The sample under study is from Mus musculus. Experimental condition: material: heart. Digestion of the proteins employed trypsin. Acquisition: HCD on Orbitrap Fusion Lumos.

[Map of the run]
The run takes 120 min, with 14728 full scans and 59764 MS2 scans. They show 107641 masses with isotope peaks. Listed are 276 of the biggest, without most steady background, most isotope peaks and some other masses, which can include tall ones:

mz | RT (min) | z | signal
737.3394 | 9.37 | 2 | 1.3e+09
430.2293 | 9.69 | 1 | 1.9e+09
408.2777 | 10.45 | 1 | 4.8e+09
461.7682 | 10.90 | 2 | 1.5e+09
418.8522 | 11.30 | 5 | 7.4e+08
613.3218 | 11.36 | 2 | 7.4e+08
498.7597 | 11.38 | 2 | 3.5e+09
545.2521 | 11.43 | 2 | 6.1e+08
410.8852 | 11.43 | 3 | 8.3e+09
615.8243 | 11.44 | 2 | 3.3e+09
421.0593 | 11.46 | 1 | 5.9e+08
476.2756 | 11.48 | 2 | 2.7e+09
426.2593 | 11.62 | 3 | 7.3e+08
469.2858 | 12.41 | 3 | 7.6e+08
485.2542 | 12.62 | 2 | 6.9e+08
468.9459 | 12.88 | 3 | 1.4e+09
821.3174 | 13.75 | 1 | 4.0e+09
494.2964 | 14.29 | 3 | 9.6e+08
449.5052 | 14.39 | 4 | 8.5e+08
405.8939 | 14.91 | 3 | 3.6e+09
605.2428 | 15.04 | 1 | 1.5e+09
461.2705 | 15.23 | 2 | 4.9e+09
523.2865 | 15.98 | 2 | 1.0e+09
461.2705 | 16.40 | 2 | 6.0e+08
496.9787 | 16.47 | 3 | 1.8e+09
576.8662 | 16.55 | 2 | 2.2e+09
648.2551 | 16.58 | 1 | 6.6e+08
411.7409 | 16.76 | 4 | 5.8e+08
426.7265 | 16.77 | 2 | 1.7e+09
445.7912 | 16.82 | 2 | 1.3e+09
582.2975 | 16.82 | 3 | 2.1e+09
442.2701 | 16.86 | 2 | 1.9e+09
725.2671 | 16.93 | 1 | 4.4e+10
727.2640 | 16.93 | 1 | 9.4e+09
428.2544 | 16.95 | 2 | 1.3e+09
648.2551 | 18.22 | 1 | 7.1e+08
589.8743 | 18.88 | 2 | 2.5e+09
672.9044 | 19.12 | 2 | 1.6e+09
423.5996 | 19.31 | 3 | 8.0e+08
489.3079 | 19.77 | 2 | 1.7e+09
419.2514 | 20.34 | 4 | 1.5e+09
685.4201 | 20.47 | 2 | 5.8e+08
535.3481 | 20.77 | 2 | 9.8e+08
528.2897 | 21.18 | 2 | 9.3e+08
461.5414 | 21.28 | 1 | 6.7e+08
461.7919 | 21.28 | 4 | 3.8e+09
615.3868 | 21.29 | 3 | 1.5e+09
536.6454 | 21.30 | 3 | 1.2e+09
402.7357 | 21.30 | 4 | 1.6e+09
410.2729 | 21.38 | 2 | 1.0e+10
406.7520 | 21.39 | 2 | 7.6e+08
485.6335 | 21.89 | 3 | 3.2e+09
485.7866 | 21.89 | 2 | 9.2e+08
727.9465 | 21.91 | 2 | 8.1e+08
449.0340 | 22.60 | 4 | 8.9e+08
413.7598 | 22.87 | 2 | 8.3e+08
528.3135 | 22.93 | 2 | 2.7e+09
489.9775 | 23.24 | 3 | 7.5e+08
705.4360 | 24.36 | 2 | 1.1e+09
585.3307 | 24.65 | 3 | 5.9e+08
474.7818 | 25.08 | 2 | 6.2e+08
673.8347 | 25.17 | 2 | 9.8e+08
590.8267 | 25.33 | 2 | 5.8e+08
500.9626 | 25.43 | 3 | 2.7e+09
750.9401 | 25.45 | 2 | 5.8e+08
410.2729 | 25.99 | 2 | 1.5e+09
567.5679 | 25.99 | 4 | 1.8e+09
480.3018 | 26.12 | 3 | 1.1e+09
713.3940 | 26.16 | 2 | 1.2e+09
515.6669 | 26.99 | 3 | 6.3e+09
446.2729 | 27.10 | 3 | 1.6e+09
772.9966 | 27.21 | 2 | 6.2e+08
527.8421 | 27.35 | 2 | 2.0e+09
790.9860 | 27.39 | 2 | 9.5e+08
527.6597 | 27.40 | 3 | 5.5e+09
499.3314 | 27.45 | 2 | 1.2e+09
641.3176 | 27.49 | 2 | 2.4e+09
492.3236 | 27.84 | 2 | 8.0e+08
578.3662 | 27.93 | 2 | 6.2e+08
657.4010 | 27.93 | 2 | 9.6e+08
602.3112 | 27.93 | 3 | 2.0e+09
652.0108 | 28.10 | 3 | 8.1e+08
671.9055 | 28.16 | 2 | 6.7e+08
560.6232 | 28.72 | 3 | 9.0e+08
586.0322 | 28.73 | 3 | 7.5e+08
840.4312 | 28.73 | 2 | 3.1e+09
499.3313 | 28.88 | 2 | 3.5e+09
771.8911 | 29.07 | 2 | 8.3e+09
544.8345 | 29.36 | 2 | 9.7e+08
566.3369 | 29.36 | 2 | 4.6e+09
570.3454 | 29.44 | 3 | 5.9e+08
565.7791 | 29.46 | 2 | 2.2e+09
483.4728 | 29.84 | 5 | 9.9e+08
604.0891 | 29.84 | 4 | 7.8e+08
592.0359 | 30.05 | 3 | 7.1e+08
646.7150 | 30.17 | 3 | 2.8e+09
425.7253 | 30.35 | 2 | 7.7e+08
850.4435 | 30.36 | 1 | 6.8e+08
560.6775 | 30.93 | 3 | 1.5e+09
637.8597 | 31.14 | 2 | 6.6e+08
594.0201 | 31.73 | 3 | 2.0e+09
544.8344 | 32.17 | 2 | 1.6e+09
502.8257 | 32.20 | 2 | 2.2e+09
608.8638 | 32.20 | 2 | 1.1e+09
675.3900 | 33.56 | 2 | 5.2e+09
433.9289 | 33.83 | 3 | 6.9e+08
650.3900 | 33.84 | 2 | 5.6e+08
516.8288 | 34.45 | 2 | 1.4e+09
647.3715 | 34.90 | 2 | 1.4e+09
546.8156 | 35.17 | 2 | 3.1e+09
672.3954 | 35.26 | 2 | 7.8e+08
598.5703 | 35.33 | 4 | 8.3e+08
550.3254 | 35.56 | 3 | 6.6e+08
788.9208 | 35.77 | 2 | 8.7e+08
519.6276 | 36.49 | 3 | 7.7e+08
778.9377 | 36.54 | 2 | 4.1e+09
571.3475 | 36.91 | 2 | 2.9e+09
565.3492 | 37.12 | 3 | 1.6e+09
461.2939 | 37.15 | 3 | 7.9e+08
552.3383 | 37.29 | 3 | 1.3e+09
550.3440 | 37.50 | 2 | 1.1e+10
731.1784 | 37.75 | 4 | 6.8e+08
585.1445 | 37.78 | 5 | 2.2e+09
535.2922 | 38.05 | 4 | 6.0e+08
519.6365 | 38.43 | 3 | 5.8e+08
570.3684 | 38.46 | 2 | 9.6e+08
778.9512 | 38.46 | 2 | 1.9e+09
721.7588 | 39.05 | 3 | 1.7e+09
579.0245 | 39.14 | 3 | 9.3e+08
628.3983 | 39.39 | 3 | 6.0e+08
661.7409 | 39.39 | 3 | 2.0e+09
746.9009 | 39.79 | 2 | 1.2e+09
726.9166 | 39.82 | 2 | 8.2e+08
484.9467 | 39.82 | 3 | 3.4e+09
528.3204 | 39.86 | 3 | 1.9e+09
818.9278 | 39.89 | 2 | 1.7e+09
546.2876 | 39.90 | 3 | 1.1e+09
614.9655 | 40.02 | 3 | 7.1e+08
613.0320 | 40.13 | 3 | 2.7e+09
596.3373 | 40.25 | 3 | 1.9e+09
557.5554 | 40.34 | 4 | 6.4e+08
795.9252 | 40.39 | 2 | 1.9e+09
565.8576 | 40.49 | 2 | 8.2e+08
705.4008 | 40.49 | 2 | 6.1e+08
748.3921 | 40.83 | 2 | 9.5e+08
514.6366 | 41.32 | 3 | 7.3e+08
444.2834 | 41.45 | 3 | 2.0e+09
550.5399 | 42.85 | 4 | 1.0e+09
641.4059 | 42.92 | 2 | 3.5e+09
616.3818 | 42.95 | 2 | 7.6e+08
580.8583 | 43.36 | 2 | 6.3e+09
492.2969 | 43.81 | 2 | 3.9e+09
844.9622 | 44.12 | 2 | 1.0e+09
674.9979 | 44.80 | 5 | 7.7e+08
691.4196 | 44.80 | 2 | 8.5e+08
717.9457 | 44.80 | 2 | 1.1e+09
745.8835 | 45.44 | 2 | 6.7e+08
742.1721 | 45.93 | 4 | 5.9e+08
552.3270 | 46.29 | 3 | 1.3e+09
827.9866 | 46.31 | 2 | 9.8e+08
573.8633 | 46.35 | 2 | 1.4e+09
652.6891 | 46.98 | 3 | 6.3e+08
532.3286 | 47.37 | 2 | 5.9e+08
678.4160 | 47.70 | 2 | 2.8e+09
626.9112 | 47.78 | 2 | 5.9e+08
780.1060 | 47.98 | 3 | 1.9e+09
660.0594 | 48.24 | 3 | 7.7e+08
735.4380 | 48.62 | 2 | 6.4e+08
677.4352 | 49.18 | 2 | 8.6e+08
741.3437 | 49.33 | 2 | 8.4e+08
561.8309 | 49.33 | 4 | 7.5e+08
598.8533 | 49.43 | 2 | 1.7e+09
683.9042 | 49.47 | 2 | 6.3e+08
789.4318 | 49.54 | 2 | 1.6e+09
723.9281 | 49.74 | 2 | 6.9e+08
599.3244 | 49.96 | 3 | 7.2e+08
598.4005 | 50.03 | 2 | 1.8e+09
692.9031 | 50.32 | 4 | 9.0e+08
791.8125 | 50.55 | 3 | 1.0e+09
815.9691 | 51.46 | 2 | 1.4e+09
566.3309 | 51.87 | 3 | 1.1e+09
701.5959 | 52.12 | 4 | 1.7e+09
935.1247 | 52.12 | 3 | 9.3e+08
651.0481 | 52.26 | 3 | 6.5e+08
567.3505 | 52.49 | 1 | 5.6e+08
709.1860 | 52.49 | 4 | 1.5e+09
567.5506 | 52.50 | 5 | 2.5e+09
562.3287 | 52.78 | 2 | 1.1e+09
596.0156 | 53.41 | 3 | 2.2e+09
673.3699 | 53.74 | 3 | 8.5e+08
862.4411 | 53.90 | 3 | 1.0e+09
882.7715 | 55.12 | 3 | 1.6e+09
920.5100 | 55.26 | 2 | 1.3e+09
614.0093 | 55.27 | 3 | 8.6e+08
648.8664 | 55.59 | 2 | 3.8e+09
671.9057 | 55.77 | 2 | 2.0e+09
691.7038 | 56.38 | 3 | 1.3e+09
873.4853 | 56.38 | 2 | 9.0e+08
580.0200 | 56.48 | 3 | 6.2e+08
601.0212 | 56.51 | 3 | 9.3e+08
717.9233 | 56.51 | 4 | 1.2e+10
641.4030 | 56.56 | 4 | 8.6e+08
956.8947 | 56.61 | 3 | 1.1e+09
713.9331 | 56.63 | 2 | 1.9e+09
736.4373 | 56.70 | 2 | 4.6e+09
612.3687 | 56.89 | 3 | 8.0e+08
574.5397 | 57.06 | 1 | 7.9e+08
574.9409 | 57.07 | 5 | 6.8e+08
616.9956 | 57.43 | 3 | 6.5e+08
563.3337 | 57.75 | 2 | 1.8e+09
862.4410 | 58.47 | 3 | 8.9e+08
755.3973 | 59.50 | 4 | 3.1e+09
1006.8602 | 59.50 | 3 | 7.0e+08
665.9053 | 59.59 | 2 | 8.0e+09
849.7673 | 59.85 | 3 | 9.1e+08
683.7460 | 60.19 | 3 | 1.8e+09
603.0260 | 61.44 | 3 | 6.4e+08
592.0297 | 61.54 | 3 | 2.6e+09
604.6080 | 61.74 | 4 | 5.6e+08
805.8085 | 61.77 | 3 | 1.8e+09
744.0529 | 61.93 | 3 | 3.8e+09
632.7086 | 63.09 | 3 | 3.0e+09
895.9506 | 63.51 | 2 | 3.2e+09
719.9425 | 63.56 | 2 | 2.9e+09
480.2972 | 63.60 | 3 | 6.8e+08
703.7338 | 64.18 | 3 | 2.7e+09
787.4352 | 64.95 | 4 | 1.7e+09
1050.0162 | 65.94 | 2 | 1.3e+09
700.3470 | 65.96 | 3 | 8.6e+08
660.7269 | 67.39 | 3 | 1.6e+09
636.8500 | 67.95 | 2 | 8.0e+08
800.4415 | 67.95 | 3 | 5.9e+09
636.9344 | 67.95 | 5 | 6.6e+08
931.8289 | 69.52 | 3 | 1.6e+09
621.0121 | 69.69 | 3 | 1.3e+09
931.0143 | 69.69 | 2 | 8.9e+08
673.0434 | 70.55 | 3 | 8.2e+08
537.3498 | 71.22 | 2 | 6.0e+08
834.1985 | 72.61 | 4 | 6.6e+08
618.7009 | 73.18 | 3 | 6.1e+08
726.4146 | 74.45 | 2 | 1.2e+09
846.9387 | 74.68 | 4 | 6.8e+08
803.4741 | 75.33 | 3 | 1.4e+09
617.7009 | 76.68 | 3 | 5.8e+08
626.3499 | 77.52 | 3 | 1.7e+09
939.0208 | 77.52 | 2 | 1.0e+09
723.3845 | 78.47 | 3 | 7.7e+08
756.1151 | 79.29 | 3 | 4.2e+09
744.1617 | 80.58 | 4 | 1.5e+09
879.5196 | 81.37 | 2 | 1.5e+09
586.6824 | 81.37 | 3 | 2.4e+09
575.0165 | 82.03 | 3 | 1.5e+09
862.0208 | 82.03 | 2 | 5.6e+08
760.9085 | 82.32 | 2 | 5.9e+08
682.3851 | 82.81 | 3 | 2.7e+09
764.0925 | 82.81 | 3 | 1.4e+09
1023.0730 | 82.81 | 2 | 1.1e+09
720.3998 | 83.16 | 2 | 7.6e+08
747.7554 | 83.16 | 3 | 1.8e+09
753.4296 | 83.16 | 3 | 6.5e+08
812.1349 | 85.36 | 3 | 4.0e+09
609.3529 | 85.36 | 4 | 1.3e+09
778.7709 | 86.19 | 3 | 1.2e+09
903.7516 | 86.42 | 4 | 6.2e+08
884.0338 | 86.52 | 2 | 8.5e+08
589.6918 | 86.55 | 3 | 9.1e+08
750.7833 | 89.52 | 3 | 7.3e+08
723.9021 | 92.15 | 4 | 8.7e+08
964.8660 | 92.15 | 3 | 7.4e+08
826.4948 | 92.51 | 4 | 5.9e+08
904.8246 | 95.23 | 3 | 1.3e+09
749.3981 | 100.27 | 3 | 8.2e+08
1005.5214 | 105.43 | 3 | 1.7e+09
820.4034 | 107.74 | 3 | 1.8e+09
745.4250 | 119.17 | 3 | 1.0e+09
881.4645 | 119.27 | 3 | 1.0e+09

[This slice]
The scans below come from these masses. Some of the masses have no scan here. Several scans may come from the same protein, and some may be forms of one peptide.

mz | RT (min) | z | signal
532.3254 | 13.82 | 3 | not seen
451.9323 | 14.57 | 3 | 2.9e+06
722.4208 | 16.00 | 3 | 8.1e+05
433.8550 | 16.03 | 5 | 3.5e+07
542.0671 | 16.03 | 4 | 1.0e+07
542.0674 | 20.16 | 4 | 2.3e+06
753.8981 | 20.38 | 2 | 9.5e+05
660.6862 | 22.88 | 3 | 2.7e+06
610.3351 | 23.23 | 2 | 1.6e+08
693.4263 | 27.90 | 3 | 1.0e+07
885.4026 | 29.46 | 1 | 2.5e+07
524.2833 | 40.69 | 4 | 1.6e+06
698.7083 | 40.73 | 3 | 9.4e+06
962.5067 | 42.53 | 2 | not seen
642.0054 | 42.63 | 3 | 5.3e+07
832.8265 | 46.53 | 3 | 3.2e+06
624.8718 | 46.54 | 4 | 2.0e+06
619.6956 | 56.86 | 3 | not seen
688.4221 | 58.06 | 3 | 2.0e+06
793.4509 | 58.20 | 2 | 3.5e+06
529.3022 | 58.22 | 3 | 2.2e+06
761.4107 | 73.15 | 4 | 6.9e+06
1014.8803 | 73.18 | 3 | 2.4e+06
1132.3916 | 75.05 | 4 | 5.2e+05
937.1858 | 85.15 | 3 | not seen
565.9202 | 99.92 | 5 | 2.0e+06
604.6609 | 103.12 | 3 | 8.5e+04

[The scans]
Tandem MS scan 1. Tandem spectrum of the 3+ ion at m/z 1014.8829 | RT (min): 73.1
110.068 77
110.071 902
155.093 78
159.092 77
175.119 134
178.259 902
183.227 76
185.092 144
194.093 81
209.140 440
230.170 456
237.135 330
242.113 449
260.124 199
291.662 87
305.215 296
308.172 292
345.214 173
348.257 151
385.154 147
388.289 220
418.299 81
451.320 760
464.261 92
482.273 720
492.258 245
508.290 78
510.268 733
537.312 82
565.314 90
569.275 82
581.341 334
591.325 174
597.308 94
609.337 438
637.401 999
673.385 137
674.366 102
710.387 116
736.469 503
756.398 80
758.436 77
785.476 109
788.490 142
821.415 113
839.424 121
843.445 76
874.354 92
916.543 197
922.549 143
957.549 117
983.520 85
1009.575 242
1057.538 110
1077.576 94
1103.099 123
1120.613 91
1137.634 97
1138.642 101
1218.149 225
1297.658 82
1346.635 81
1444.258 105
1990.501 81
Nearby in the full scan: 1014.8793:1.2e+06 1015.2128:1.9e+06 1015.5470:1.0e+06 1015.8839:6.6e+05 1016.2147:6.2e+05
Match: TTGLHVTEYEDNLK[TMTpro]QSWVWK[TMTpro]
P(correct): 99%
Protein: Electron transfer flavoprotein-ubiquinone oxidoreductase, mitochondrial (Etfdh, Q921G7)
Fragment ions:
* 451.320 = y1
* 637.401 = y2
* 736.469 = y3
* 922.549 = y4
* 1009.575 = y5
* 1137.634 = y6
* 785.476 = y7(2+)
* 260.124 = b3
* 510.268 = b5
* 609.337 = b6
* 710.387 = b7
* 839.424 = b8
* 1120.613 = y6-NH3
* 185.092 = b2-H2O
* 242.113 = b3-H2O
* 492.258 = b5-H2O
* 591.325 = b6-H2O
* 821.415 = b8-H2O
* 482.273 = a5
* 581.341 = a6
* 209.140 = internal-HV-CO
* 237.135 = internal-HV
* 308.172 = internal-GLH
* 110.071 = H immonium
* 159.092 = W immonium
* 305.215 = whole tag
* 1138.642 = y6 M+1

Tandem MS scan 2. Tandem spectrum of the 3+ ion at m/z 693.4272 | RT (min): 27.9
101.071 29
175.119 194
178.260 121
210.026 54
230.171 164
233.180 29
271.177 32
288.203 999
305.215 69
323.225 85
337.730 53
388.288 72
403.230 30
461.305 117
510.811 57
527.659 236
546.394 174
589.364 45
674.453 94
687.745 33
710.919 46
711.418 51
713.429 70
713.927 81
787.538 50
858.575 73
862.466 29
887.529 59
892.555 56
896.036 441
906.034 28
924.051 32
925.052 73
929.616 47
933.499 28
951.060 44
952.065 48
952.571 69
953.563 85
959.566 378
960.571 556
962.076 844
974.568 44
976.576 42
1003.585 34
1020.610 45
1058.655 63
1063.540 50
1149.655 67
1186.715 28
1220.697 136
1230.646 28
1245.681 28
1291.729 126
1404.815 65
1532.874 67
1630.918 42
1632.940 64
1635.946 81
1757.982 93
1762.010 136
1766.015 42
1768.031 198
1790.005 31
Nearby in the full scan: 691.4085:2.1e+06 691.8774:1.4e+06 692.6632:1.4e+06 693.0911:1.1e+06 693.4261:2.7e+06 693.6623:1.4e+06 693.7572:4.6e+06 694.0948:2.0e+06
Match: LK[TMTpro]QLAAEQGK[TMTpro]DIR
P(correct): 99%
Protein: Electron transfer flavoprotein-ubiquinone oxidoreductase, mitochondrial (Etfdh, Q921G7)
Fragment ions:
* 175.119 = y1
* 288.203 = y2
* 403.230 = y3
* 892.555 = y5
* 1020.610 = y6
* 510.811 = y6(2+)
* 1149.655 = y7
* 1220.697 = y8
* 1291.729 = y9
* 1404.815 = y10
* 1532.874 = y11
* 546.394 = b2
* 674.453 = b3
* 337.730 = b3(2+)
* 787.538 = b4
* 858.575 = b5
* 929.616 = b6
* 1058.655 = b7
* 1186.715 = b8
* 896.036 = b11(2+)
* 952.571 = b12(2+)
* 271.177 = y2-NH3
* 1003.585 = y6-NH3
* 887.529 = b11-NH3(2+)
* 687.745 = prec-NH3(3+)
* 101.071 = Q immonium
* 305.215 = whole tag

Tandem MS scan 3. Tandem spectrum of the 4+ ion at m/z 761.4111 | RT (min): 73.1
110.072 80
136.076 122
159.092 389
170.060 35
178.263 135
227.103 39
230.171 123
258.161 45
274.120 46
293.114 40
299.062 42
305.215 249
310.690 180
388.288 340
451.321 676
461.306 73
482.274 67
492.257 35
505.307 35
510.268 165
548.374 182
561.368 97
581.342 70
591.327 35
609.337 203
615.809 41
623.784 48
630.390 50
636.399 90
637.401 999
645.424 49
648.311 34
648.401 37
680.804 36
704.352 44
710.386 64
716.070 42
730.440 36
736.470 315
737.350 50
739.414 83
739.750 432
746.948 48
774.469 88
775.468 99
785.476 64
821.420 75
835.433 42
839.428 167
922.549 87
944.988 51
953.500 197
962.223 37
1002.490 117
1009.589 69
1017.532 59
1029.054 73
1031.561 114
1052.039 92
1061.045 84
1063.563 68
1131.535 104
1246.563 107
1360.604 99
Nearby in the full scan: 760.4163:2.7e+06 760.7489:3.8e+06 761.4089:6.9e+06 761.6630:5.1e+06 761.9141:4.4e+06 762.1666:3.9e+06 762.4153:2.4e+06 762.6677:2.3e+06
The same neutral mass as scan 1, in a different charge state and at about the same time. Recurring here: scan 1's b7, b8, y1, y2, y3, y4, y5 and y7(2+).
Match: TTGLHVTEYEDNLK[TMTpro]QSWVWK[TMTpro]
P(correct): 99%
Protein: Electron transfer flavoprotein-ubiquinone oxidoreductase, mitochondrial (Etfdh, Q921G7)
Fragment ions:
* 451.321 = y1
* 637.401 = y2
* 736.470 = y3
* 922.549 = y4
* 1009.589 = y5
* 785.476 = y7(2+)
* 510.268 = b5
* 609.337 = b6
* 710.386 = b7
* 839.428 = b8
* 1002.490 = b9
* 1131.535 = b10
* 1246.563 = b11
* 623.784 = b11(2+)
* 1360.604 = b12
* 680.804 = b12(2+)
* 737.350 = b13(2+)
* 953.500 = b14(2+)
* 1017.532 = b15(2+)
* 1061.045 = b16(2+)
* 310.690 = y2-NH3(2+)
* 492.257 = b5-H2O
* 591.327 = b6-H2O
* 821.420 = b8-H2O
* 944.988 = b14-NH3(2+)
* 1052.039 = b16-H2O(2+)
* 482.274 = a5
* 581.342 = a6
* 274.120 = internal-SW
* 293.114 = internal-EY
* 561.368 = internal-K[TMTpro]Q
* 630.390 = internal-K[TMTpro]QS-H2O
* 648.401 = internal-K[TMTpro]QS
* 775.468 = internal-DNLK[TMTpro]
* 110.072 = H immonium
* 136.076 = Y immonium
* 159.092 = W immonium
* 305.215 = whole tag

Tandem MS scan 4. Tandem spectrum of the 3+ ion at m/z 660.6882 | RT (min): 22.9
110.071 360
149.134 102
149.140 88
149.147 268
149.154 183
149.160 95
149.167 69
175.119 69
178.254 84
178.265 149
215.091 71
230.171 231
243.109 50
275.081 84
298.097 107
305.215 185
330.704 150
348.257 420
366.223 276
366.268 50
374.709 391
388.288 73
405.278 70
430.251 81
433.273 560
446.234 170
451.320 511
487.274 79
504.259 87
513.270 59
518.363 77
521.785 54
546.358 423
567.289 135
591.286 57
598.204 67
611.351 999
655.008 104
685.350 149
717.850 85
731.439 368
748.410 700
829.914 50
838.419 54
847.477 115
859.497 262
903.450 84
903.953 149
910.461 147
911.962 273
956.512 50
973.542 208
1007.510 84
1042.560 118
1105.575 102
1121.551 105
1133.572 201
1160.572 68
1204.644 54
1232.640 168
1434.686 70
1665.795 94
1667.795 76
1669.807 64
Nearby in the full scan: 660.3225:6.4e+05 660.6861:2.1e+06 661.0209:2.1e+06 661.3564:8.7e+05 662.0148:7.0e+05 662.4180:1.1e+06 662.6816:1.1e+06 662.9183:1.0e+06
Match: [TMTpro]-QINAQNC[Carbamidomethyl]VHC[Carbamidomethyl]K[TMTpro]
P(correct): 99%
Protein: Electron transfer flavoprotein-ubiquinone oxidoreductase, mitochondrial (Etfdh, Q921G7)
Fragment ions:
* 451.320 = y1
* 611.351 = y2
* 748.410 = y3
* 374.709 = y3(2+)
* 847.477 = y4
* 1007.510 = y5
* 504.259 = y5(2+)
* 1121.551 = y6
* 1434.686 = y9
* 717.850 = y9(2+)
* 433.273 = b1
* 546.358 = b2
* 731.439 = b4
* 859.497 = b5
* 973.542 = b6
* 1133.572 = b7
* 1232.640 = b8
* 685.350 = b9(2+)
* 956.512 = b6-NH3
* 405.278 = a1
* 518.363 = a2
* 1105.575 = a7
* 1204.644 = a8
* 655.008 = prec-NH3(3+)
* 243.109 = internal-QN
* 275.081 = internal-NC[Carbamidomethyl]
* 298.097 = internal-HC[Carbamidomethyl]
* 110.071 = H immonium
* 305.215 = whole tag

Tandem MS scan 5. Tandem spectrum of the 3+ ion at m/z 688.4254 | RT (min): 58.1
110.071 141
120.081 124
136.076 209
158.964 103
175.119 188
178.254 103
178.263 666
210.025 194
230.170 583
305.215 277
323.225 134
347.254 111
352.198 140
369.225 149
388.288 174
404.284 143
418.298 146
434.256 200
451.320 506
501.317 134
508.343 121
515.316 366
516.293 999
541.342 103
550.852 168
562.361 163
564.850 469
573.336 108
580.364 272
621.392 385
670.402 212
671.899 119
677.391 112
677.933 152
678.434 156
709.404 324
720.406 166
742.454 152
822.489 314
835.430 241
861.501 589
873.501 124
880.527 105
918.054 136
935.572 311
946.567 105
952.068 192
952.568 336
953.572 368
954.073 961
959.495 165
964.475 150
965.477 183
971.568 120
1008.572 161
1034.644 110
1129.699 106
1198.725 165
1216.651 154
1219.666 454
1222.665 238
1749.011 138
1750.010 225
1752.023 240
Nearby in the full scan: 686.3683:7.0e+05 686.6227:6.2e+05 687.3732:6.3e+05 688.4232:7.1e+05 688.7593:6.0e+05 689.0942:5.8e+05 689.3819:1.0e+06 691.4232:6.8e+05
Match: [TMTpro]-EK[TMTpro]YVLLEEK[TMTpro]
P(correct): 99%
Protein: Alpha-2-macroglobulin receptor-associated protein (Lrpap1, P55302)
Fragment ions:
* 451.320 = y1
* 580.364 = y2
* 709.404 = y3
* 822.489 = y4
* 935.572 = y5
* 1034.644 = y6
* 434.256 = b1
* 515.316 = b3(2+)
* 564.850 = b4(2+)
* 621.392 = b5(2+)
* 677.933 = b6(2+)
* 742.454 = b7(2+)
* 136.076 = Y immonium
* 305.215 = whole tag
* 678.434 = b6(2+) M+1

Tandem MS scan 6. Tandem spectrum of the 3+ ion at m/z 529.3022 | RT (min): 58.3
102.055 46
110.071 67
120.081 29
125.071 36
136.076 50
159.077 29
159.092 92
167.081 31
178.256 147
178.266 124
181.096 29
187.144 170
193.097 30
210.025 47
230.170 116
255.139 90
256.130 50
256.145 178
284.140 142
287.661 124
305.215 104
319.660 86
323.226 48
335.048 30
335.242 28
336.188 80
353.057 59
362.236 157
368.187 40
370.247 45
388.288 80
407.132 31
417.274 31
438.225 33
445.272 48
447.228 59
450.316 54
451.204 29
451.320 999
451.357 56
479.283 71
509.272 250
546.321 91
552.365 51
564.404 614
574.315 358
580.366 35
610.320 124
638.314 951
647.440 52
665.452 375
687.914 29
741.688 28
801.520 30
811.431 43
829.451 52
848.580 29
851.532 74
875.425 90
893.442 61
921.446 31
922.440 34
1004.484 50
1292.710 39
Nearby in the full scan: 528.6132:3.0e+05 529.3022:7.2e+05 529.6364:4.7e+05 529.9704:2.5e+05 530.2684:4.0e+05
Match: [TMTpro]-GM[Oxidation]EPWTLK[TMTpro]
P(correct): 99%
Protein: Electron transfer flavoprotein-ubiquinone oxidoreductase, mitochondrial (Etfdh, Q921G7)
Fragment ions:
* 451.320 = y1
* 564.404 = y2
* 665.452 = y3
* 851.532 = y4
* 362.236 = b1
* 509.272 = b2
* 638.314 = b3
* 921.446 = b5
* 647.440 = y3-H2O
* 445.272 = b2-CH4SO
* 574.315 = b3-CH4SO
* 1004.484 = b6-H2O
* 610.320 = a3
* 256.145 = internal-PW-CO
* 284.140 = internal-PW
* 102.055 = E immonium
* 159.092 = W immonium
* 305.215 = whole tag

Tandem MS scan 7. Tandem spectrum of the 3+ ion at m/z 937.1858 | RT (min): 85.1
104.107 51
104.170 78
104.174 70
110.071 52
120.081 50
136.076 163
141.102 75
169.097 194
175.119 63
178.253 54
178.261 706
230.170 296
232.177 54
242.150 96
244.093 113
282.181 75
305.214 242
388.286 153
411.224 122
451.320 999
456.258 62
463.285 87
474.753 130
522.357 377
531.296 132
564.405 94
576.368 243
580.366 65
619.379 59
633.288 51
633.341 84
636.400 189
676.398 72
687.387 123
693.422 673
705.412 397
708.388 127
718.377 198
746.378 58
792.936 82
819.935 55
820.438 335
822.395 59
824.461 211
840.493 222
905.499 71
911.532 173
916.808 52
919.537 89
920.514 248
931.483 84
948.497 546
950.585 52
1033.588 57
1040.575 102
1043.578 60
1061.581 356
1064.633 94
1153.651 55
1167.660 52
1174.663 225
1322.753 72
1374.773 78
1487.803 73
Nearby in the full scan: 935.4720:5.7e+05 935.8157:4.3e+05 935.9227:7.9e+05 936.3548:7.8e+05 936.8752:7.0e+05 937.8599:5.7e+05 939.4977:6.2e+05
Match: [TMTpro]-GTLEDQIIQANPALEAFGNAK[TMTpro] selected as M+1
P(correct): 90%
Protein: Myosin-6 (Myh6, Q02566) (or a close relative)
Fragment ions:
* 451.320 = y1
* 522.357 = y2
* 636.400 = y3
* 693.422 = y4
* 840.493 = y5
* 911.532 = y6
* 1040.575 = y7
* 1153.651 = y8
* 463.285 = b2
* 576.368 = b3
* 705.412 = b4
* 820.438 = b5
* 948.497 = b6
* 1061.581 = b7
* 1174.663 = b8
* 1487.803 = b11
* 619.379 = y3-NH3
* 676.398 = y4-NH3
* 1043.578 = b7-H2O
* 1033.588 = a7
* 141.102 = internal-PA-CO
* 169.097 = internal-PA
* 242.150 = internal-QI
* 244.093 = internal-DQ
* 282.181 = internal-PAL
* 411.224 = internal-PALE
* 120.081 = F immonium
* 305.214 = whole tag

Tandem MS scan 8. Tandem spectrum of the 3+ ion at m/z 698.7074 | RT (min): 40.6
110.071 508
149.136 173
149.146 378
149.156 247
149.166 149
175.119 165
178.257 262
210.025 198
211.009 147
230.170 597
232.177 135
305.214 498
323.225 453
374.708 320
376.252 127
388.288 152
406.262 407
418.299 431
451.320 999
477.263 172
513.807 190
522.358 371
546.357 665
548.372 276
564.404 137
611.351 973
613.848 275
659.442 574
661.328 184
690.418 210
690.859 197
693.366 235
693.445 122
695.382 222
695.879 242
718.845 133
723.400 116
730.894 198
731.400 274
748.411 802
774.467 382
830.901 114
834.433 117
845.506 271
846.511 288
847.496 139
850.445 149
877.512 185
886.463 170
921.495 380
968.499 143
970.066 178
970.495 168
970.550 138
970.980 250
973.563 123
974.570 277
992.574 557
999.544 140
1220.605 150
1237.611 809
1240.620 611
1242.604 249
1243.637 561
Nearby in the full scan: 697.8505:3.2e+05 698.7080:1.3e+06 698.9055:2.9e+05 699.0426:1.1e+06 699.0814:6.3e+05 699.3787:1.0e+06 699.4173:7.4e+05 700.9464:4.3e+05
Compared with scan 4, this peptide measures about 114.06 Da heavier. Shared peaks include scan 4's y1, y2, y3 and y3(2+). Moved by the same mass: scan 4's b4 to 845.506 (b5 here), b5 to 973.563 (b6 here).
Match: [TMTpro]-LQIN[Deamidated]AQNC[Carbamidomethyl]VHC[Carbamidomethyl]K[TMTpro]
P(correct): 99%
Protein: Electron transfer flavoprotein-ubiquinone oxidoreductase, mitochondrial (Etfdh, Q921G7)
Fragment ions:
* 451.320 = y1
* 611.351 = y2
* 748.411 = y3
* 374.708 = y3(2+)
* 418.299 = b1
* 546.357 = b2
* 659.442 = b3
* 774.467 = b4
* 845.506 = b5
* 973.563 = b6
* 110.071 = H immonium
* 305.214 = whole tag
* 846.511 = b5 M+1

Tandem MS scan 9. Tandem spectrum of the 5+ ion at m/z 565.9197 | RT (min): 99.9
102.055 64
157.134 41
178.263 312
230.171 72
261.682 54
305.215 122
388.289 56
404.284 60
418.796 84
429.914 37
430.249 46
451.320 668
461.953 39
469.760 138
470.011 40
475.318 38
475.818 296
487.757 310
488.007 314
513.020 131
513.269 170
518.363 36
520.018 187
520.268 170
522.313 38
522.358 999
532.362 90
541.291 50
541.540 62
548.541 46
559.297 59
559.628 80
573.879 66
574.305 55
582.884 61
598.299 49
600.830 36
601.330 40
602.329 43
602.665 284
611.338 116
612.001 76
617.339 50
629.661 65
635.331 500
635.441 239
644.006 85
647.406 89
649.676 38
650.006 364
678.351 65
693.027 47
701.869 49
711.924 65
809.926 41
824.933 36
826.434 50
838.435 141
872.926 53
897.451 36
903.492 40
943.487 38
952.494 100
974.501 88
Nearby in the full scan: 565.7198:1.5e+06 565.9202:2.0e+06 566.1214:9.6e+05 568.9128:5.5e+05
Match: [TMTpro]-VK[TMTpro]NLTEEM[Oxidation]AGLDENIAK[TMTpro] + a sodium ion in place of a proton (+21.982 Da) (site open)
P(correct): 90%
Protein: Myosin-4 (Myh4, Q5SX39) (or a close relative)
Fragment ions:
* 451.320 = y1
* 522.358 = y2
* 261.682 = y2(2+)
* 635.441 = y3
* 404.284 = b1
* 418.796 = b2(2+)
* 475.818 = b3(2+)
* 532.362 = b4(2+)
* 582.884 = b5(2+)
* 647.406 = b6(2+)
* 872.926 = y13-H2O(2+)
* 573.879 = b5-H2O(2+)
* 102.055 = E immonium
* 305.215 = whole tag

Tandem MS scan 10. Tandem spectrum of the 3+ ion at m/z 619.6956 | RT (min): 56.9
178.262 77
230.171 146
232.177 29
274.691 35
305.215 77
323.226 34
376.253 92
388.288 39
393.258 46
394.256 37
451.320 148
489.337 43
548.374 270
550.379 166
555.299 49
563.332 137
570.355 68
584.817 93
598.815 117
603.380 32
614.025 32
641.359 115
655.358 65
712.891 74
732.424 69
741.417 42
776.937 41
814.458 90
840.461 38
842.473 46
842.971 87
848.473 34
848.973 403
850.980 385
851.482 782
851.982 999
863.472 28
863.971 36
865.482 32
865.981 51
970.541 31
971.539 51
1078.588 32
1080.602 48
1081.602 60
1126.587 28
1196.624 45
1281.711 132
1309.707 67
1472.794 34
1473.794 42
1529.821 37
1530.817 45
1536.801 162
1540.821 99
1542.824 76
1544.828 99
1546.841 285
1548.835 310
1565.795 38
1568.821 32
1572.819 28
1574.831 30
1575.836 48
Match: none found

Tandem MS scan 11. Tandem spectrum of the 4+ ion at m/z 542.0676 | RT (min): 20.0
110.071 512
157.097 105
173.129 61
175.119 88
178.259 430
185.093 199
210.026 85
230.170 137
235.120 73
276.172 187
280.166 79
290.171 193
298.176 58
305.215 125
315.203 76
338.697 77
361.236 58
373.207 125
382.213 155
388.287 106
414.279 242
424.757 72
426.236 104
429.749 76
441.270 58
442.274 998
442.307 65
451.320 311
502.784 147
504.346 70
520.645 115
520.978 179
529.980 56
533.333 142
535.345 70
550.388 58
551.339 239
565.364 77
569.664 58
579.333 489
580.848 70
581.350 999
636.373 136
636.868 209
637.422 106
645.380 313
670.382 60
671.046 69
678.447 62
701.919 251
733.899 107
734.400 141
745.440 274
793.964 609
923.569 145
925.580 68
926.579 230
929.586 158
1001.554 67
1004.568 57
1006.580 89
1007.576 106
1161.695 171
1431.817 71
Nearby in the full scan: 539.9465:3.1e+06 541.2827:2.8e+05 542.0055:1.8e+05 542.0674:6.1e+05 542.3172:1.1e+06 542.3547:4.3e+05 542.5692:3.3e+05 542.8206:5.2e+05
Match: [TMTpro]-HHPSIQPTLEGGK[TMTpro]R
P(correct): 99%
Protein: Electron transfer flavoprotein-ubiquinone oxidoreductase, mitochondrial (Etfdh, Q921G7)
Fragment ions:
* 175.119 = y1
* 361.236 = y4(2+)
* 1161.695 = y8
* 581.350 = y8(2+)
* 645.380 = y9(2+)
* 701.919 = y10(2+)
* 745.440 = y11(2+)
* 793.964 = y12(2+)
* 442.274 = b1
* 579.333 = b2
* 290.171 = b2(2+)
* 338.697 = b3(2+)
* 382.213 = b4(2+)
* 1004.568 = b6
* 502.784 = b6(2+)
* 636.373 = y9-H2O(2+)
* 636.868 = y9-NH3(2+)
* 373.207 = b4-H2O(2+)
* 429.749 = b5-H2O(2+)
* 414.279 = a1
* 551.339 = a2
* 157.097 = internal-PS-CO
* 185.093 = internal-PS
* 235.120 = internal-HP
* 280.166 = internal-PSI-H2O
* 298.176 = internal-PSI
* 426.236 = internal-PSIQ
* 110.071 = H immonium
* 305.215 = whole tag

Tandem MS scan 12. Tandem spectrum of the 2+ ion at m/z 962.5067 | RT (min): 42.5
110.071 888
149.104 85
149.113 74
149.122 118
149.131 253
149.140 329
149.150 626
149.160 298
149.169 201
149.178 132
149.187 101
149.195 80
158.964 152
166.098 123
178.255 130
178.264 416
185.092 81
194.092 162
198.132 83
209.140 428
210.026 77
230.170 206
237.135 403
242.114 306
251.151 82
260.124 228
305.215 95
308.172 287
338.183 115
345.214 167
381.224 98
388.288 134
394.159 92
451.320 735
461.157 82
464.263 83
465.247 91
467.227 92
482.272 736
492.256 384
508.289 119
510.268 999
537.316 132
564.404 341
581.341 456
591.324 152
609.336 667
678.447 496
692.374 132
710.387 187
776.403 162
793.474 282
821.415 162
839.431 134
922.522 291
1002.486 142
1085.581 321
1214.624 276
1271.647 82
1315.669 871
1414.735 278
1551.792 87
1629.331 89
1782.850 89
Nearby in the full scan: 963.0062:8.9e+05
Relative to scan 3, this peptide measures about 1118.62 Da lighter. Recurring here: scan 3's b5, b6, b7, b8, b9 and y1.
Match: TTGLHVTEYEDNLK[TMTpro]
P(correct): 99%
Protein: Electron transfer flavoprotein-ubiquinone oxidoreductase, mitochondrial (Etfdh, Q921G7)
Fragment ions:
* 451.320 = y1
* 564.404 = y2
* 678.447 = y3
* 793.474 = y4
* 922.522 = y5
* 1085.581 = y6
* 1214.624 = y7
* 1315.669 = y8
* 1414.735 = y9
* 1551.792 = y10
* 776.403 = y10(2+)
* 260.124 = b3
* 510.268 = b5
* 609.336 = b6
* 710.387 = b7
* 839.431 = b8
* 1002.486 = b9
* 185.092 = b2-H2O
* 242.114 = b3-H2O
* 492.256 = b5-H2O
* 591.324 = b6-H2O
* 692.374 = b7-H2O
* 821.415 = b8-H2O
* 482.272 = a5
* 581.341 = a6
* 209.140 = internal-HV-CO
* 237.135 = internal-HV
* 251.151 = internal-LH
* 308.172 = internal-GLH
* 338.183 = internal-HVT
* 394.159 = internal-TEY
* 467.227 = internal-HVTE
* 110.071 = H immonium
* 305.215 = whole tag

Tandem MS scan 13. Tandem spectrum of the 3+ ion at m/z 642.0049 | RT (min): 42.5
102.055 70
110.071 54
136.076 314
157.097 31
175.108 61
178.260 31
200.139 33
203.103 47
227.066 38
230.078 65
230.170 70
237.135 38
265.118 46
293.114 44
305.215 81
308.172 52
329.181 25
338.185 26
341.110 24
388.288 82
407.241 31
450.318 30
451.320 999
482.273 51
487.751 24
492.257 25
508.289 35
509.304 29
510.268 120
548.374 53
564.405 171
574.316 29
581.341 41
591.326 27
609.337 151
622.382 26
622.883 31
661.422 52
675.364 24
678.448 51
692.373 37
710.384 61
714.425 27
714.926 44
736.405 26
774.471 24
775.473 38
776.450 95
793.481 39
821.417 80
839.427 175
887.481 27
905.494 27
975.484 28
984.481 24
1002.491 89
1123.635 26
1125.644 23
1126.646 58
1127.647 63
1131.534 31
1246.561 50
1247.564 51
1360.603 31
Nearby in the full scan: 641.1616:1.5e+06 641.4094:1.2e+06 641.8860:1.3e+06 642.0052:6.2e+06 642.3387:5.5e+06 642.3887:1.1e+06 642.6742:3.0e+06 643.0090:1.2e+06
Same neutral mass as scan 12, at another charge and at about the same time. The peaks in common include scan 12's b6, b7, b8, b9, y1, y2, y3 and y4.
Match: TTGLHVTEYEDNLK[TMTpro]
P(correct): 99%
Protein: Electron transfer flavoprotein-ubiquinone oxidoreductase, mitochondrial (Etfdh, Q921G7)
Fragment ions:
* 451.320 = y1
* 564.405 = y2
* 678.448 = y3
* 793.481 = y4
* 203.103 = b2
* 510.268 = b5
* 609.337 = b6
* 710.384 = b7
* 839.427 = b8
* 1002.491 = b9
* 1131.534 = b10
* 1246.561 = b11
* 1360.603 = b12
* 661.422 = y3-NH3
* 776.450 = y4-NH3
* 905.494 = y5-NH3
* 492.257 = b5-H2O
* 591.326 = b6-H2O
* 692.373 = b7-H2O
* 821.417 = b8-H2O
* 984.481 = b9-H2O
* 175.108 = a2
* 482.273 = a5
* 581.341 = a6
* 230.078 = internal-DN
* 237.135 = internal-HV
* 265.118 = internal-EY-CO
* 293.114 = internal-EY
* 308.172 = internal-GLH
* 338.185 = internal-HVT
* 407.241 = internal-GLHV
* 102.055 = E immonium
* 110.071 = H immonium
* 136.076 = Y immonium
* 305.215 = whole tag
* 1247.564 = b11 M+1

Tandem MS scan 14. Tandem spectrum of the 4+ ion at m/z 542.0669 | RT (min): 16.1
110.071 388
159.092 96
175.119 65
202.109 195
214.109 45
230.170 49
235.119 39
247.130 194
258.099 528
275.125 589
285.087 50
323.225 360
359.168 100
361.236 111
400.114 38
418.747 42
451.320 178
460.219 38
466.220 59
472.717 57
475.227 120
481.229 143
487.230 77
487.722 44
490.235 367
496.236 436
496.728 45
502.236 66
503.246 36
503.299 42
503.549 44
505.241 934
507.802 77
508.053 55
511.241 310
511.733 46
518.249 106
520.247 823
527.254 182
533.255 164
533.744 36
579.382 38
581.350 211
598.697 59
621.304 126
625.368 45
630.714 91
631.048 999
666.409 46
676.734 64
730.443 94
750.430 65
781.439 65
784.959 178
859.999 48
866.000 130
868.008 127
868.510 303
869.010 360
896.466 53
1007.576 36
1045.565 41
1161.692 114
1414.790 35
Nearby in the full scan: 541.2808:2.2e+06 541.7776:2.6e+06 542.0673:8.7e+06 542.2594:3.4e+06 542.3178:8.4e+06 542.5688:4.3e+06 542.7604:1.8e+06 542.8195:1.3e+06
The same precursor as scan 11, but 4 min earlier. Recurring here: scan 11's y1, y4(2+), y8 and y8(2+).
Match: [TMTpro]-HHPSIQPTLEGGK[TMTpro]R
P(correct): 60%
Protein: Electron transfer flavoprotein-ubiquinone oxidoreductase, mitochondrial (Etfdh, Q921G7), if the peptide is right
Fragment ions:
* 175.119 = y1
* 361.236 = y4(2+)
* 1161.692 = y8
* 581.350 = y8(2+)
* 784.959 = y12-H2O(2+)
* 110.071 = H immonium

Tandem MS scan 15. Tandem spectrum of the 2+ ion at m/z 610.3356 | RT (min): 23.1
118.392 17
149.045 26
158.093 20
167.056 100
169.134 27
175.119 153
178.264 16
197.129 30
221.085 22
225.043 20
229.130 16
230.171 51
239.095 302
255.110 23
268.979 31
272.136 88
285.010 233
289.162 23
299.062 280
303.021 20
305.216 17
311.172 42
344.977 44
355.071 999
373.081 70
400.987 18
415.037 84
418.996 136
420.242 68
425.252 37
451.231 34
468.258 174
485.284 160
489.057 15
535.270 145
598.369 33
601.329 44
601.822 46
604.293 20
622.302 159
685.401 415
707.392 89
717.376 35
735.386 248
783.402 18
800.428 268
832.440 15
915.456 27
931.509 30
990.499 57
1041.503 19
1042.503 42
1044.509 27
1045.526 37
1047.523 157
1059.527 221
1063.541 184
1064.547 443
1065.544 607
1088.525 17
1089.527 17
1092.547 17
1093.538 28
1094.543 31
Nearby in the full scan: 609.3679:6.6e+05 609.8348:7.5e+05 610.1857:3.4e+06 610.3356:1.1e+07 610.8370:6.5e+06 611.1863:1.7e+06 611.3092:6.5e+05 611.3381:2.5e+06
Match: [TMTpro]-DDSIPVNR
P(correct): 99%
Protein: Electron transfer flavoprotein-ubiquinone oxidoreductase, mitochondrial (Etfdh, Q921G7)
Fragment ions:
* 175.119 = y1
* 289.162 = y2
* 485.284 = y4
* 598.369 = y5
* 685.401 = y6
* 800.428 = y7
* 420.242 = b1
* 535.270 = b2
* 622.302 = b3
* 735.386 = b4
* 832.440 = b5
* 931.509 = b6
* 158.093 = y1-NH3
* 272.136 = y2-NH3
* 468.258 = y4-NH3
* 783.402 = y7-NH3
* 604.293 = b3-H2O
* 717.376 = b4-H2O
* 707.392 = a4
* 601.329 = prec-H2O(2+)
* 601.822 = prec-NH3(2+)
* 311.172 = internal-PVN
* 305.216 = whole tag

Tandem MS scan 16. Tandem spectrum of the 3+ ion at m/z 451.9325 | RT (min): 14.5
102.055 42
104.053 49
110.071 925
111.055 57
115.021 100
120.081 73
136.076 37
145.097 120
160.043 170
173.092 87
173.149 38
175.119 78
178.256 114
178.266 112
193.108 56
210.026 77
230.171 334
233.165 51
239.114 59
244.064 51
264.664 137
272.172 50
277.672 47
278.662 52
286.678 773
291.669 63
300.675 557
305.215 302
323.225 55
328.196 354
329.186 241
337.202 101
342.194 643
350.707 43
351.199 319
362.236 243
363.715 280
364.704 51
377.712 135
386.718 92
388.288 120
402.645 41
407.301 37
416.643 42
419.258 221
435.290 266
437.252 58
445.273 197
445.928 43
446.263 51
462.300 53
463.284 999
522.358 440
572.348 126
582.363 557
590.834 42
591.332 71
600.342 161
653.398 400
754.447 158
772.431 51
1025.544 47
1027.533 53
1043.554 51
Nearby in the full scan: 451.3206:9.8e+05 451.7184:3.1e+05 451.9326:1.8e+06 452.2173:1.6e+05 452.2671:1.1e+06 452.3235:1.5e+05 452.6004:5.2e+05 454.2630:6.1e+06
Match: [TMTpro]-GTHTAMK[TMTpro]
P(correct): 98%
Protein: Electron transfer flavoprotein-ubiquinone oxidoreductase, mitochondrial (Etfdh, Q921G7)
Fragment ions:
* 582.363 = y2
* 653.398 = y3
* 754.447 = y4
* 362.236 = b1
* 463.284 = b2
* 600.342 = b3
* 300.675 = b3(2+)
* 351.199 = b4(2+)
* 772.431 = b5
* 386.718 = b5(2+)
* 437.252 = y5-H2O(2+)
* 445.273 = b2-H2O
* 291.669 = b3-H2O(2+)
* 342.194 = b4-H2O(2+)
* 377.712 = b5-H2O(2+)
* 435.290 = a2
* 572.348 = a3
* 445.928 = prec-H2O(3+)
* 145.097 = internal-TA-CO
* 173.092 = internal-TA
* 239.114 = internal-TH
* 104.053 = M immonium
* 110.071 = H immonium
* 305.215 = whole tag
* 446.263 = prec-H2O(3+) M+1

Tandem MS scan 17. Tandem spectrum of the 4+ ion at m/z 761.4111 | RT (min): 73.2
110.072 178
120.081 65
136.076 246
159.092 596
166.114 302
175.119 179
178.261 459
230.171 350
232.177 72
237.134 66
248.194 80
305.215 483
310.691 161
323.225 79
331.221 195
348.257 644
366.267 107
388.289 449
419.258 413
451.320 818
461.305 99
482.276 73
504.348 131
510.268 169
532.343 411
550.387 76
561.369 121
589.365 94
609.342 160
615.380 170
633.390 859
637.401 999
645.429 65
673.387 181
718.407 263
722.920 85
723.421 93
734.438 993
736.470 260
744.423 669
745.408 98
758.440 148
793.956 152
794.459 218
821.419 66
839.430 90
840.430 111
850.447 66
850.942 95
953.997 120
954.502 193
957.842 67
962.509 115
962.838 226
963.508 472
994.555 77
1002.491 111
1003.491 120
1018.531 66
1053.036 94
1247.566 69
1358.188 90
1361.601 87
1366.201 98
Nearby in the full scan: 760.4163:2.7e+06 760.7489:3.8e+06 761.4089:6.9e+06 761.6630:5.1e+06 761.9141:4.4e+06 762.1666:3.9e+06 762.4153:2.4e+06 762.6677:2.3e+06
The same precursor as scan 3 and at about the same time. Shared peaks include scan 3's b5, b6, b8, b9, y1, y2 and y3.
Match: TTGLHVTEYEDNLK[TMTpro]QSWVWK[TMTpro]
P(correct): 90%
Protein: Electron transfer flavoprotein-ubiquinone oxidoreductase, mitochondrial (Etfdh, Q921G7)
Fragment ions:
* 451.320 = y1
* 637.401 = y2
* 736.470 = y3
* 510.268 = b5
* 609.342 = b6
* 839.430 = b8
* 1002.491 = b9
* 310.691 = y2-NH3(2+)
* 821.419 = b8-H2O
* 482.276 = a5
* 110.072 = H immonium
* 136.076 = Y immonium
* 159.092 = W immonium
* 305.215 = whole tag
* 1003.491 = b9 M+1

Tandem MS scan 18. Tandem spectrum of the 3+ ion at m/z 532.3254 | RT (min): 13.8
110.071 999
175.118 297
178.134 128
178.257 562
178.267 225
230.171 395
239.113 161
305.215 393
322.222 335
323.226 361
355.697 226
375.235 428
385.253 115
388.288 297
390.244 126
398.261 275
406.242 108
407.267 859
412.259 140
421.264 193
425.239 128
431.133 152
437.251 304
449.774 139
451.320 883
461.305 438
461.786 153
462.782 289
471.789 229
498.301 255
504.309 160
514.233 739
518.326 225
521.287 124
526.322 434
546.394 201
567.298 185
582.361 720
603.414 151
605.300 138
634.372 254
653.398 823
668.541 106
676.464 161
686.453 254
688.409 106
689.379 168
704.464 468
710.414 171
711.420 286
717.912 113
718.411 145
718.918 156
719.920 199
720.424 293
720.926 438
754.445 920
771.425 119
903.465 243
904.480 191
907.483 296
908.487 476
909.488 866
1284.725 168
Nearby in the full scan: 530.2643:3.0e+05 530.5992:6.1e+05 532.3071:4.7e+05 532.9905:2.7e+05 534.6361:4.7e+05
Relative to scan 16, the neutral mass is about 241.18 Da heavier. The peaks in common include that scan's y2, y3 and y4. Shifted by that mass, divided by the ion's charge: scan 16's b1 to 603.414 (b3 here), b2 to 704.464 (b4 here), b3(2+) to 421.264 (b5(2+) here), b4(2+) to 471.789 (b6(2+) here).
Match: IK[TMTpro]GTHTAMK[TMTpro]
P(correct): 99%
Protein: Electron transfer flavoprotein-ubiquinone oxidoreductase, mitochondrial (Etfdh, Q921G7)
Fragment ions:
* 451.320 = y1
* 582.361 = y2
* 653.398 = y3
* 754.445 = y4
* 546.394 = b2
* 603.414 = b3
* 704.464 = b4
* 421.264 = b5(2+)
* 471.789 = b6(2+)
* 437.251 = y5-H2O(2+)
* 686.453 = b4-H2O
* 412.259 = b5-H2O(2+)
* 462.782 = b6-H2O(2+)
* 498.301 = b7-H2O(2+)
* 676.464 = a4
* 526.322 = prec-H2O(3+)
* 110.071 = H immonium
* 305.215 = whole tag

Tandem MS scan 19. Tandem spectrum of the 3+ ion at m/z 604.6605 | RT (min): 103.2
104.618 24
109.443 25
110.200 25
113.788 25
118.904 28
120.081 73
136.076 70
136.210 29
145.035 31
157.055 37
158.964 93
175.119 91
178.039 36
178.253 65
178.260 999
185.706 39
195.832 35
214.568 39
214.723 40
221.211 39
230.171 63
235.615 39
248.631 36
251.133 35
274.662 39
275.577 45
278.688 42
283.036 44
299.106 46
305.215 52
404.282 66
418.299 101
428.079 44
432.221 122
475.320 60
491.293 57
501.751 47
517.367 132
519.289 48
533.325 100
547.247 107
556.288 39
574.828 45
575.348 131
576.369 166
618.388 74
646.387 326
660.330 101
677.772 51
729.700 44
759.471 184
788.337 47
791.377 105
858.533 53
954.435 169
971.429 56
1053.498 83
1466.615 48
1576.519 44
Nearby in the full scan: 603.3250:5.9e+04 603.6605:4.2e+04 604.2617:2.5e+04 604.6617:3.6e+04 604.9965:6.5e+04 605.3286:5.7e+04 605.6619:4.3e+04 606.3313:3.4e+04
Match: [TMTpro]-GVNAIVYMIDAADR
P(correct): 98%
Protein: ADP-ribosylation factor-like protein 8B (Arl8b, Q9CQW2)
Fragment ions:
* 175.119 = y1
* 432.221 = y4
* 547.247 = y5
* 660.330 = y6
* 791.377 = y7
* 954.435 = y8
* 1053.498 = y9
* 575.348 = b3
* 646.387 = b4
* 759.471 = b5
* 858.533 = b6
* 618.388 = a4
* 136.076 = Y immonium
* 305.215 = whole tag

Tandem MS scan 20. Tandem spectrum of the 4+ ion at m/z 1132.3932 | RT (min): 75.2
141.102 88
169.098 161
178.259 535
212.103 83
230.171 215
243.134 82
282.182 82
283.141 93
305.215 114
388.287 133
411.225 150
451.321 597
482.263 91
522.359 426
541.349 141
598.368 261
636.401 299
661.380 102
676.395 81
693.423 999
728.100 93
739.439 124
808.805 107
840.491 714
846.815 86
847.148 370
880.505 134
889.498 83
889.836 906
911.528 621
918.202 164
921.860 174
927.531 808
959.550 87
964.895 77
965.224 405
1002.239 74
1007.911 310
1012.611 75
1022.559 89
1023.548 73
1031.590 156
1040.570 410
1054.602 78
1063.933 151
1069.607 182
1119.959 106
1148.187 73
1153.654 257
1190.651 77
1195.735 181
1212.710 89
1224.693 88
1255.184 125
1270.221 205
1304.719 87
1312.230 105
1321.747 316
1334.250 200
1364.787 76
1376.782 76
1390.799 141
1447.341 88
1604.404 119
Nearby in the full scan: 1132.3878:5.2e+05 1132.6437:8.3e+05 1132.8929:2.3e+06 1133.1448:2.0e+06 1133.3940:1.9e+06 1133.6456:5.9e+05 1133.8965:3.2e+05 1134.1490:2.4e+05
Match: [TMTpro]-K[TMTpro]EEATSGK[TMTpro]M[Oxidation]QGTLEDQIISANPLLEAFGNAK[TMTpro] selected as M+3
P(correct): 70%
Alternative assignments: [TMTpro]-K[TMTpro]EEATSGK[TMTpro]M[Oxidation]QGTLEDQIISAN[Deamidated]PLLEAFGNAK[TMTpro] selected as M+2 (5%); [TMTpro]-K[TMTpro]EEATSGK[TMTpro]MQGTLEDQIISANP[Oxidation]LLEAFGNAK[TMTpro] selected as M+3 (5%)
Protein: Myosin-4 (Myh4, Q5SX39) (or a close relative)
Fragment ions, taking the likeliest candidate:
* 451.321 = y1
* 522.359 = y2
* 636.401 = y3
* 693.423 = y4
* 840.491 = y5
* 911.528 = y6
* 1040.570 = y7
* 1153.654 = y8
* 676.395 = y4-NH3
* 1022.559 = y7-H2O
* 1023.548 = y7-NH3
* 283.141 = internal-ANP
* 305.215 = whole tag

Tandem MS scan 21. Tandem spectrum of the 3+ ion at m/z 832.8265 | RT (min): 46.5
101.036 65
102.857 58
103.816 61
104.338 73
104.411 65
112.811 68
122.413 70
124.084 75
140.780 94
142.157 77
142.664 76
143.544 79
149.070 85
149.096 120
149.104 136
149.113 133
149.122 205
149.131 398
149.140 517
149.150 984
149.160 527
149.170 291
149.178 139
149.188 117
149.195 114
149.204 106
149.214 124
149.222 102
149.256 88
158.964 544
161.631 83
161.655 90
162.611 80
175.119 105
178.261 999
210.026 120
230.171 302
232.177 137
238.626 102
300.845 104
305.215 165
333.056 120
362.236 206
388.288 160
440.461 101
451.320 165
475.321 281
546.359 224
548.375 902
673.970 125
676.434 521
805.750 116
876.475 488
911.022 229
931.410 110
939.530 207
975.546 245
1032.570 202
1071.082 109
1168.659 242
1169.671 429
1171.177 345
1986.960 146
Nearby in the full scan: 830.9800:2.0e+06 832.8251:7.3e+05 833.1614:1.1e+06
Match: [TMTpro]-GIATNDVGIQK[TMTpro]DGAPK[TMTpro]
P(correct): 99%
Protein: Electron transfer flavoprotein-ubiquinone oxidoreductase, mitochondrial (Etfdh, Q921G7)
Fragment ions:
* 451.320 = y1
* 548.375 = y2
* 676.434 = y4
* 362.236 = b1
* 475.321 = b2
* 546.359 = b3
* 876.475 = b6
* 975.546 = b7
* 1032.570 = b8
* 911.022 = b12(2+)
* 939.530 = b13(2+)
* 305.215 = whole tag

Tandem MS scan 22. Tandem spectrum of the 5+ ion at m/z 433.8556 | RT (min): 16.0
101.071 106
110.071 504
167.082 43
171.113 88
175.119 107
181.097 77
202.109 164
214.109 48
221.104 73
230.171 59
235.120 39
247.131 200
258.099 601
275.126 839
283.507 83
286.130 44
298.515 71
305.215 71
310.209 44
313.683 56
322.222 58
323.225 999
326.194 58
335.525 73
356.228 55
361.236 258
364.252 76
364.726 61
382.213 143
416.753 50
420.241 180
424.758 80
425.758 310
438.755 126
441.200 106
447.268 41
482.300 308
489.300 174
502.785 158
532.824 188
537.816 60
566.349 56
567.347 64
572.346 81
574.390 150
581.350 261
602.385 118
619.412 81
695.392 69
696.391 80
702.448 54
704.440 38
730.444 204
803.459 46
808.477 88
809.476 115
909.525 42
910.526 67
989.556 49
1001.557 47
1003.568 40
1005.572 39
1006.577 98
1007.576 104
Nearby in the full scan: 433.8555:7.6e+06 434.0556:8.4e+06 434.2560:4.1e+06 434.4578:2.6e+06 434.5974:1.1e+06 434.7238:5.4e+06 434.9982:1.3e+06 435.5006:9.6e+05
The same neutral mass as scan 11, in a different charge state, but 4 min earlier. Recurring here: that scan's b4(2+), b6(2+), y1, y4(2+) and y8(2+).
Match: [TMTpro]-HHPSIQPTLEGGK[TMTpro]R
P(correct): 99%
Protein: Electron transfer flavoprotein-ubiquinone oxidoreductase, mitochondrial (Etfdh, Q921G7)
Fragment ions:
* 175.119 = y1
* 361.236 = y4(2+)
* 425.758 = y5(2+)
* 482.300 = y6(2+)
* 532.824 = y7(2+)
* 581.350 = y8(2+)
* 382.213 = b4(2+)
* 438.755 = b5(2+)
* 502.785 = b6(2+)
* 335.525 = b6(3+)
* 704.440 = y4-NH3
* 416.753 = y5-H2O(2+)
* 572.346 = y8-H2O(2+)
* 101.071 = Q immonium
* 110.071 = H immonium
* 305.215 = whole tag

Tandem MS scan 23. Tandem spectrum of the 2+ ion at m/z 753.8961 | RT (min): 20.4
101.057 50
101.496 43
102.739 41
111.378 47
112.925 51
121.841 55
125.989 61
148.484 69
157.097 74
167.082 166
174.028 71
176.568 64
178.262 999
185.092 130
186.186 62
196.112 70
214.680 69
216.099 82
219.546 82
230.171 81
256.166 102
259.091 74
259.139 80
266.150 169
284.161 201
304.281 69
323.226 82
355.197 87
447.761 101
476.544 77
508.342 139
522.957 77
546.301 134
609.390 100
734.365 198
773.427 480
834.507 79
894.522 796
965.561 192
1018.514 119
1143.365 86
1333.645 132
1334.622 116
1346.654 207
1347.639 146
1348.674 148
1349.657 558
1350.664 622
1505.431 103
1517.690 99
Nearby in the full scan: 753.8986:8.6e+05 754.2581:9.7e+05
Match: [TMTpro]-GQEDNIGVNTR
P(correct): 90%
Protein: TRPM8 channel-associated factor 2 (Tcaf2, Q921K8)
Fragment ions:
* 546.301 = y5
* 773.427 = y7
* 734.365 = b4
* 1018.514 = b7
* 259.139 = y2-NH3

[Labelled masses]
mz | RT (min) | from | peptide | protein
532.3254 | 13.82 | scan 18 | IK[TMTpro]GTHTAMK[TMTpro] | Etfdh
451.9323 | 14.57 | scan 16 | [TMTpro]-GTHTAMK[TMTpro] | Etfdh
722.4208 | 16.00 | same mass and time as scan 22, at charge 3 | [TMTpro]-HHPSIQPTLEGGK[TMTpro]R | Etfdh
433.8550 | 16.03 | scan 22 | [TMTpro]-HHPSIQPTLEGGK[TMTpro]R | Etfdh
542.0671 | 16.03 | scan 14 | [TMTpro]-HHPSIQPTLEGGK[TMTpro]R (uncertain) | Etfdh, if the peptide is right
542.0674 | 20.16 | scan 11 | [TMTpro]-HHPSIQPTLEGGK[TMTpro]R | Etfdh
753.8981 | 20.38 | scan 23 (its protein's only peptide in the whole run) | [TMTpro]-GQEDNIGVNTR | Tcaf2 (rests on one peptide)
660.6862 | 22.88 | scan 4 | [TMTpro]-QINAQNC[Carbamidomethyl]VHC[Carbamidomethyl]K[TMTpro] | Etfdh
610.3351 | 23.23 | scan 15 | [TMTpro]-DDSIPVNR | Etfdh
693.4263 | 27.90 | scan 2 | LK[TMTpro]QLAAEQGK[TMTpro]DIR | Etfdh
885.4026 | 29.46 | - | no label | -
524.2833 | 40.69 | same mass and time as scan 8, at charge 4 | [TMTpro]-LQIN[Deamidated]AQNC[Carbamidomethyl]VHC[Carbamidomethyl]K[TMTpro] | Etfdh
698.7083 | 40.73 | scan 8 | [TMTpro]-LQIN[Deamidated]AQNC[Carbamidomethyl]VHC[Carbamidomethyl]K[TMTpro] | Etfdh
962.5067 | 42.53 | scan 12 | TTGLHVTEYEDNLK[TMTpro] | Etfdh
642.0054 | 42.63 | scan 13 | TTGLHVTEYEDNLK[TMTpro] | Etfdh
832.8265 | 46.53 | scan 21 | [TMTpro]-GIATNDVGIQK[TMTpro]DGAPK[TMTpro] | Etfdh
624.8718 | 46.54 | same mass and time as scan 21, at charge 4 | [TMTpro]-GIATNDVGIQK[TMTpro]DGAPK[TMTpro] | Etfdh
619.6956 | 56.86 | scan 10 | no label | -
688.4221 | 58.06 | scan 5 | [TMTpro]-EK[TMTpro]YVLLEEK[TMTpro] | Lrpap1
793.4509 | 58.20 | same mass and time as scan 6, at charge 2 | [TMTpro]-GM[Oxidation]EPWTLK[TMTpro] | Etfdh
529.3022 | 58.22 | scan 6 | [TMTpro]-GM[Oxidation]EPWTLK[TMTpro] | Etfdh
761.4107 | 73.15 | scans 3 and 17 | TTGLHVTEYEDNLK[TMTpro]QSWVWK[TMTpro] | Etfdh
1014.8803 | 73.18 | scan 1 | TTGLHVTEYEDNLK[TMTpro]QSWVWK[TMTpro] | Etfdh
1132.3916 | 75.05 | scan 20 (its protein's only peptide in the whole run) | [TMTpro]-K[TMTpro]EEATSGK[TMTpro]M[Oxidation]QGTLEDQIISANPLLEAFGNAK[TMTpro] selected as M+3 (modification uncertain) | Myh4 (or a close relative) (rests on one peptide)
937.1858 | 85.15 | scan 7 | [TMTpro]-GTLEDQIIQANPALEAFGNAK[TMTpro] selected as M+1 | Myh6 (or a close relative)
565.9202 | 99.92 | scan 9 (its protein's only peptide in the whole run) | [TMTpro]-VK[TMTpro]NLTEEM[Oxidation]AGLDENIAK[TMTpro] with a sodium ion in place of a proton (+21.982 Da) (unlocalised) | Myh4 (or a close relative) (rests on one peptide)
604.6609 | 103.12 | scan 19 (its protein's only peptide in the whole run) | [TMTpro]-GVNAIVYMIDAADR | Arl8b (rests on one peptide)

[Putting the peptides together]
- Scans 1, 2, 3, 4, 6, 8, 11, 12, 13, 15, 16, 17, 18, 21 and 22: 11 peptides of Electron transfer flavoprotein-ubiquinone oxidoreductase, mitochondrial (Etfdh, Q921G7). These scans cover residues 86-98, 212-227, 344-357, 396-404, 426-445, 479-486, 540-547 and 578-589 of its 616 residues. Scan 14 may belong here too.
- Scans 9 and 20: 2 peptides of Myosin-4 (Myh4, Q5SX39). These scans cover residues 207-237 and 979-995 of its 1939 residues. Each could also come from a close relative.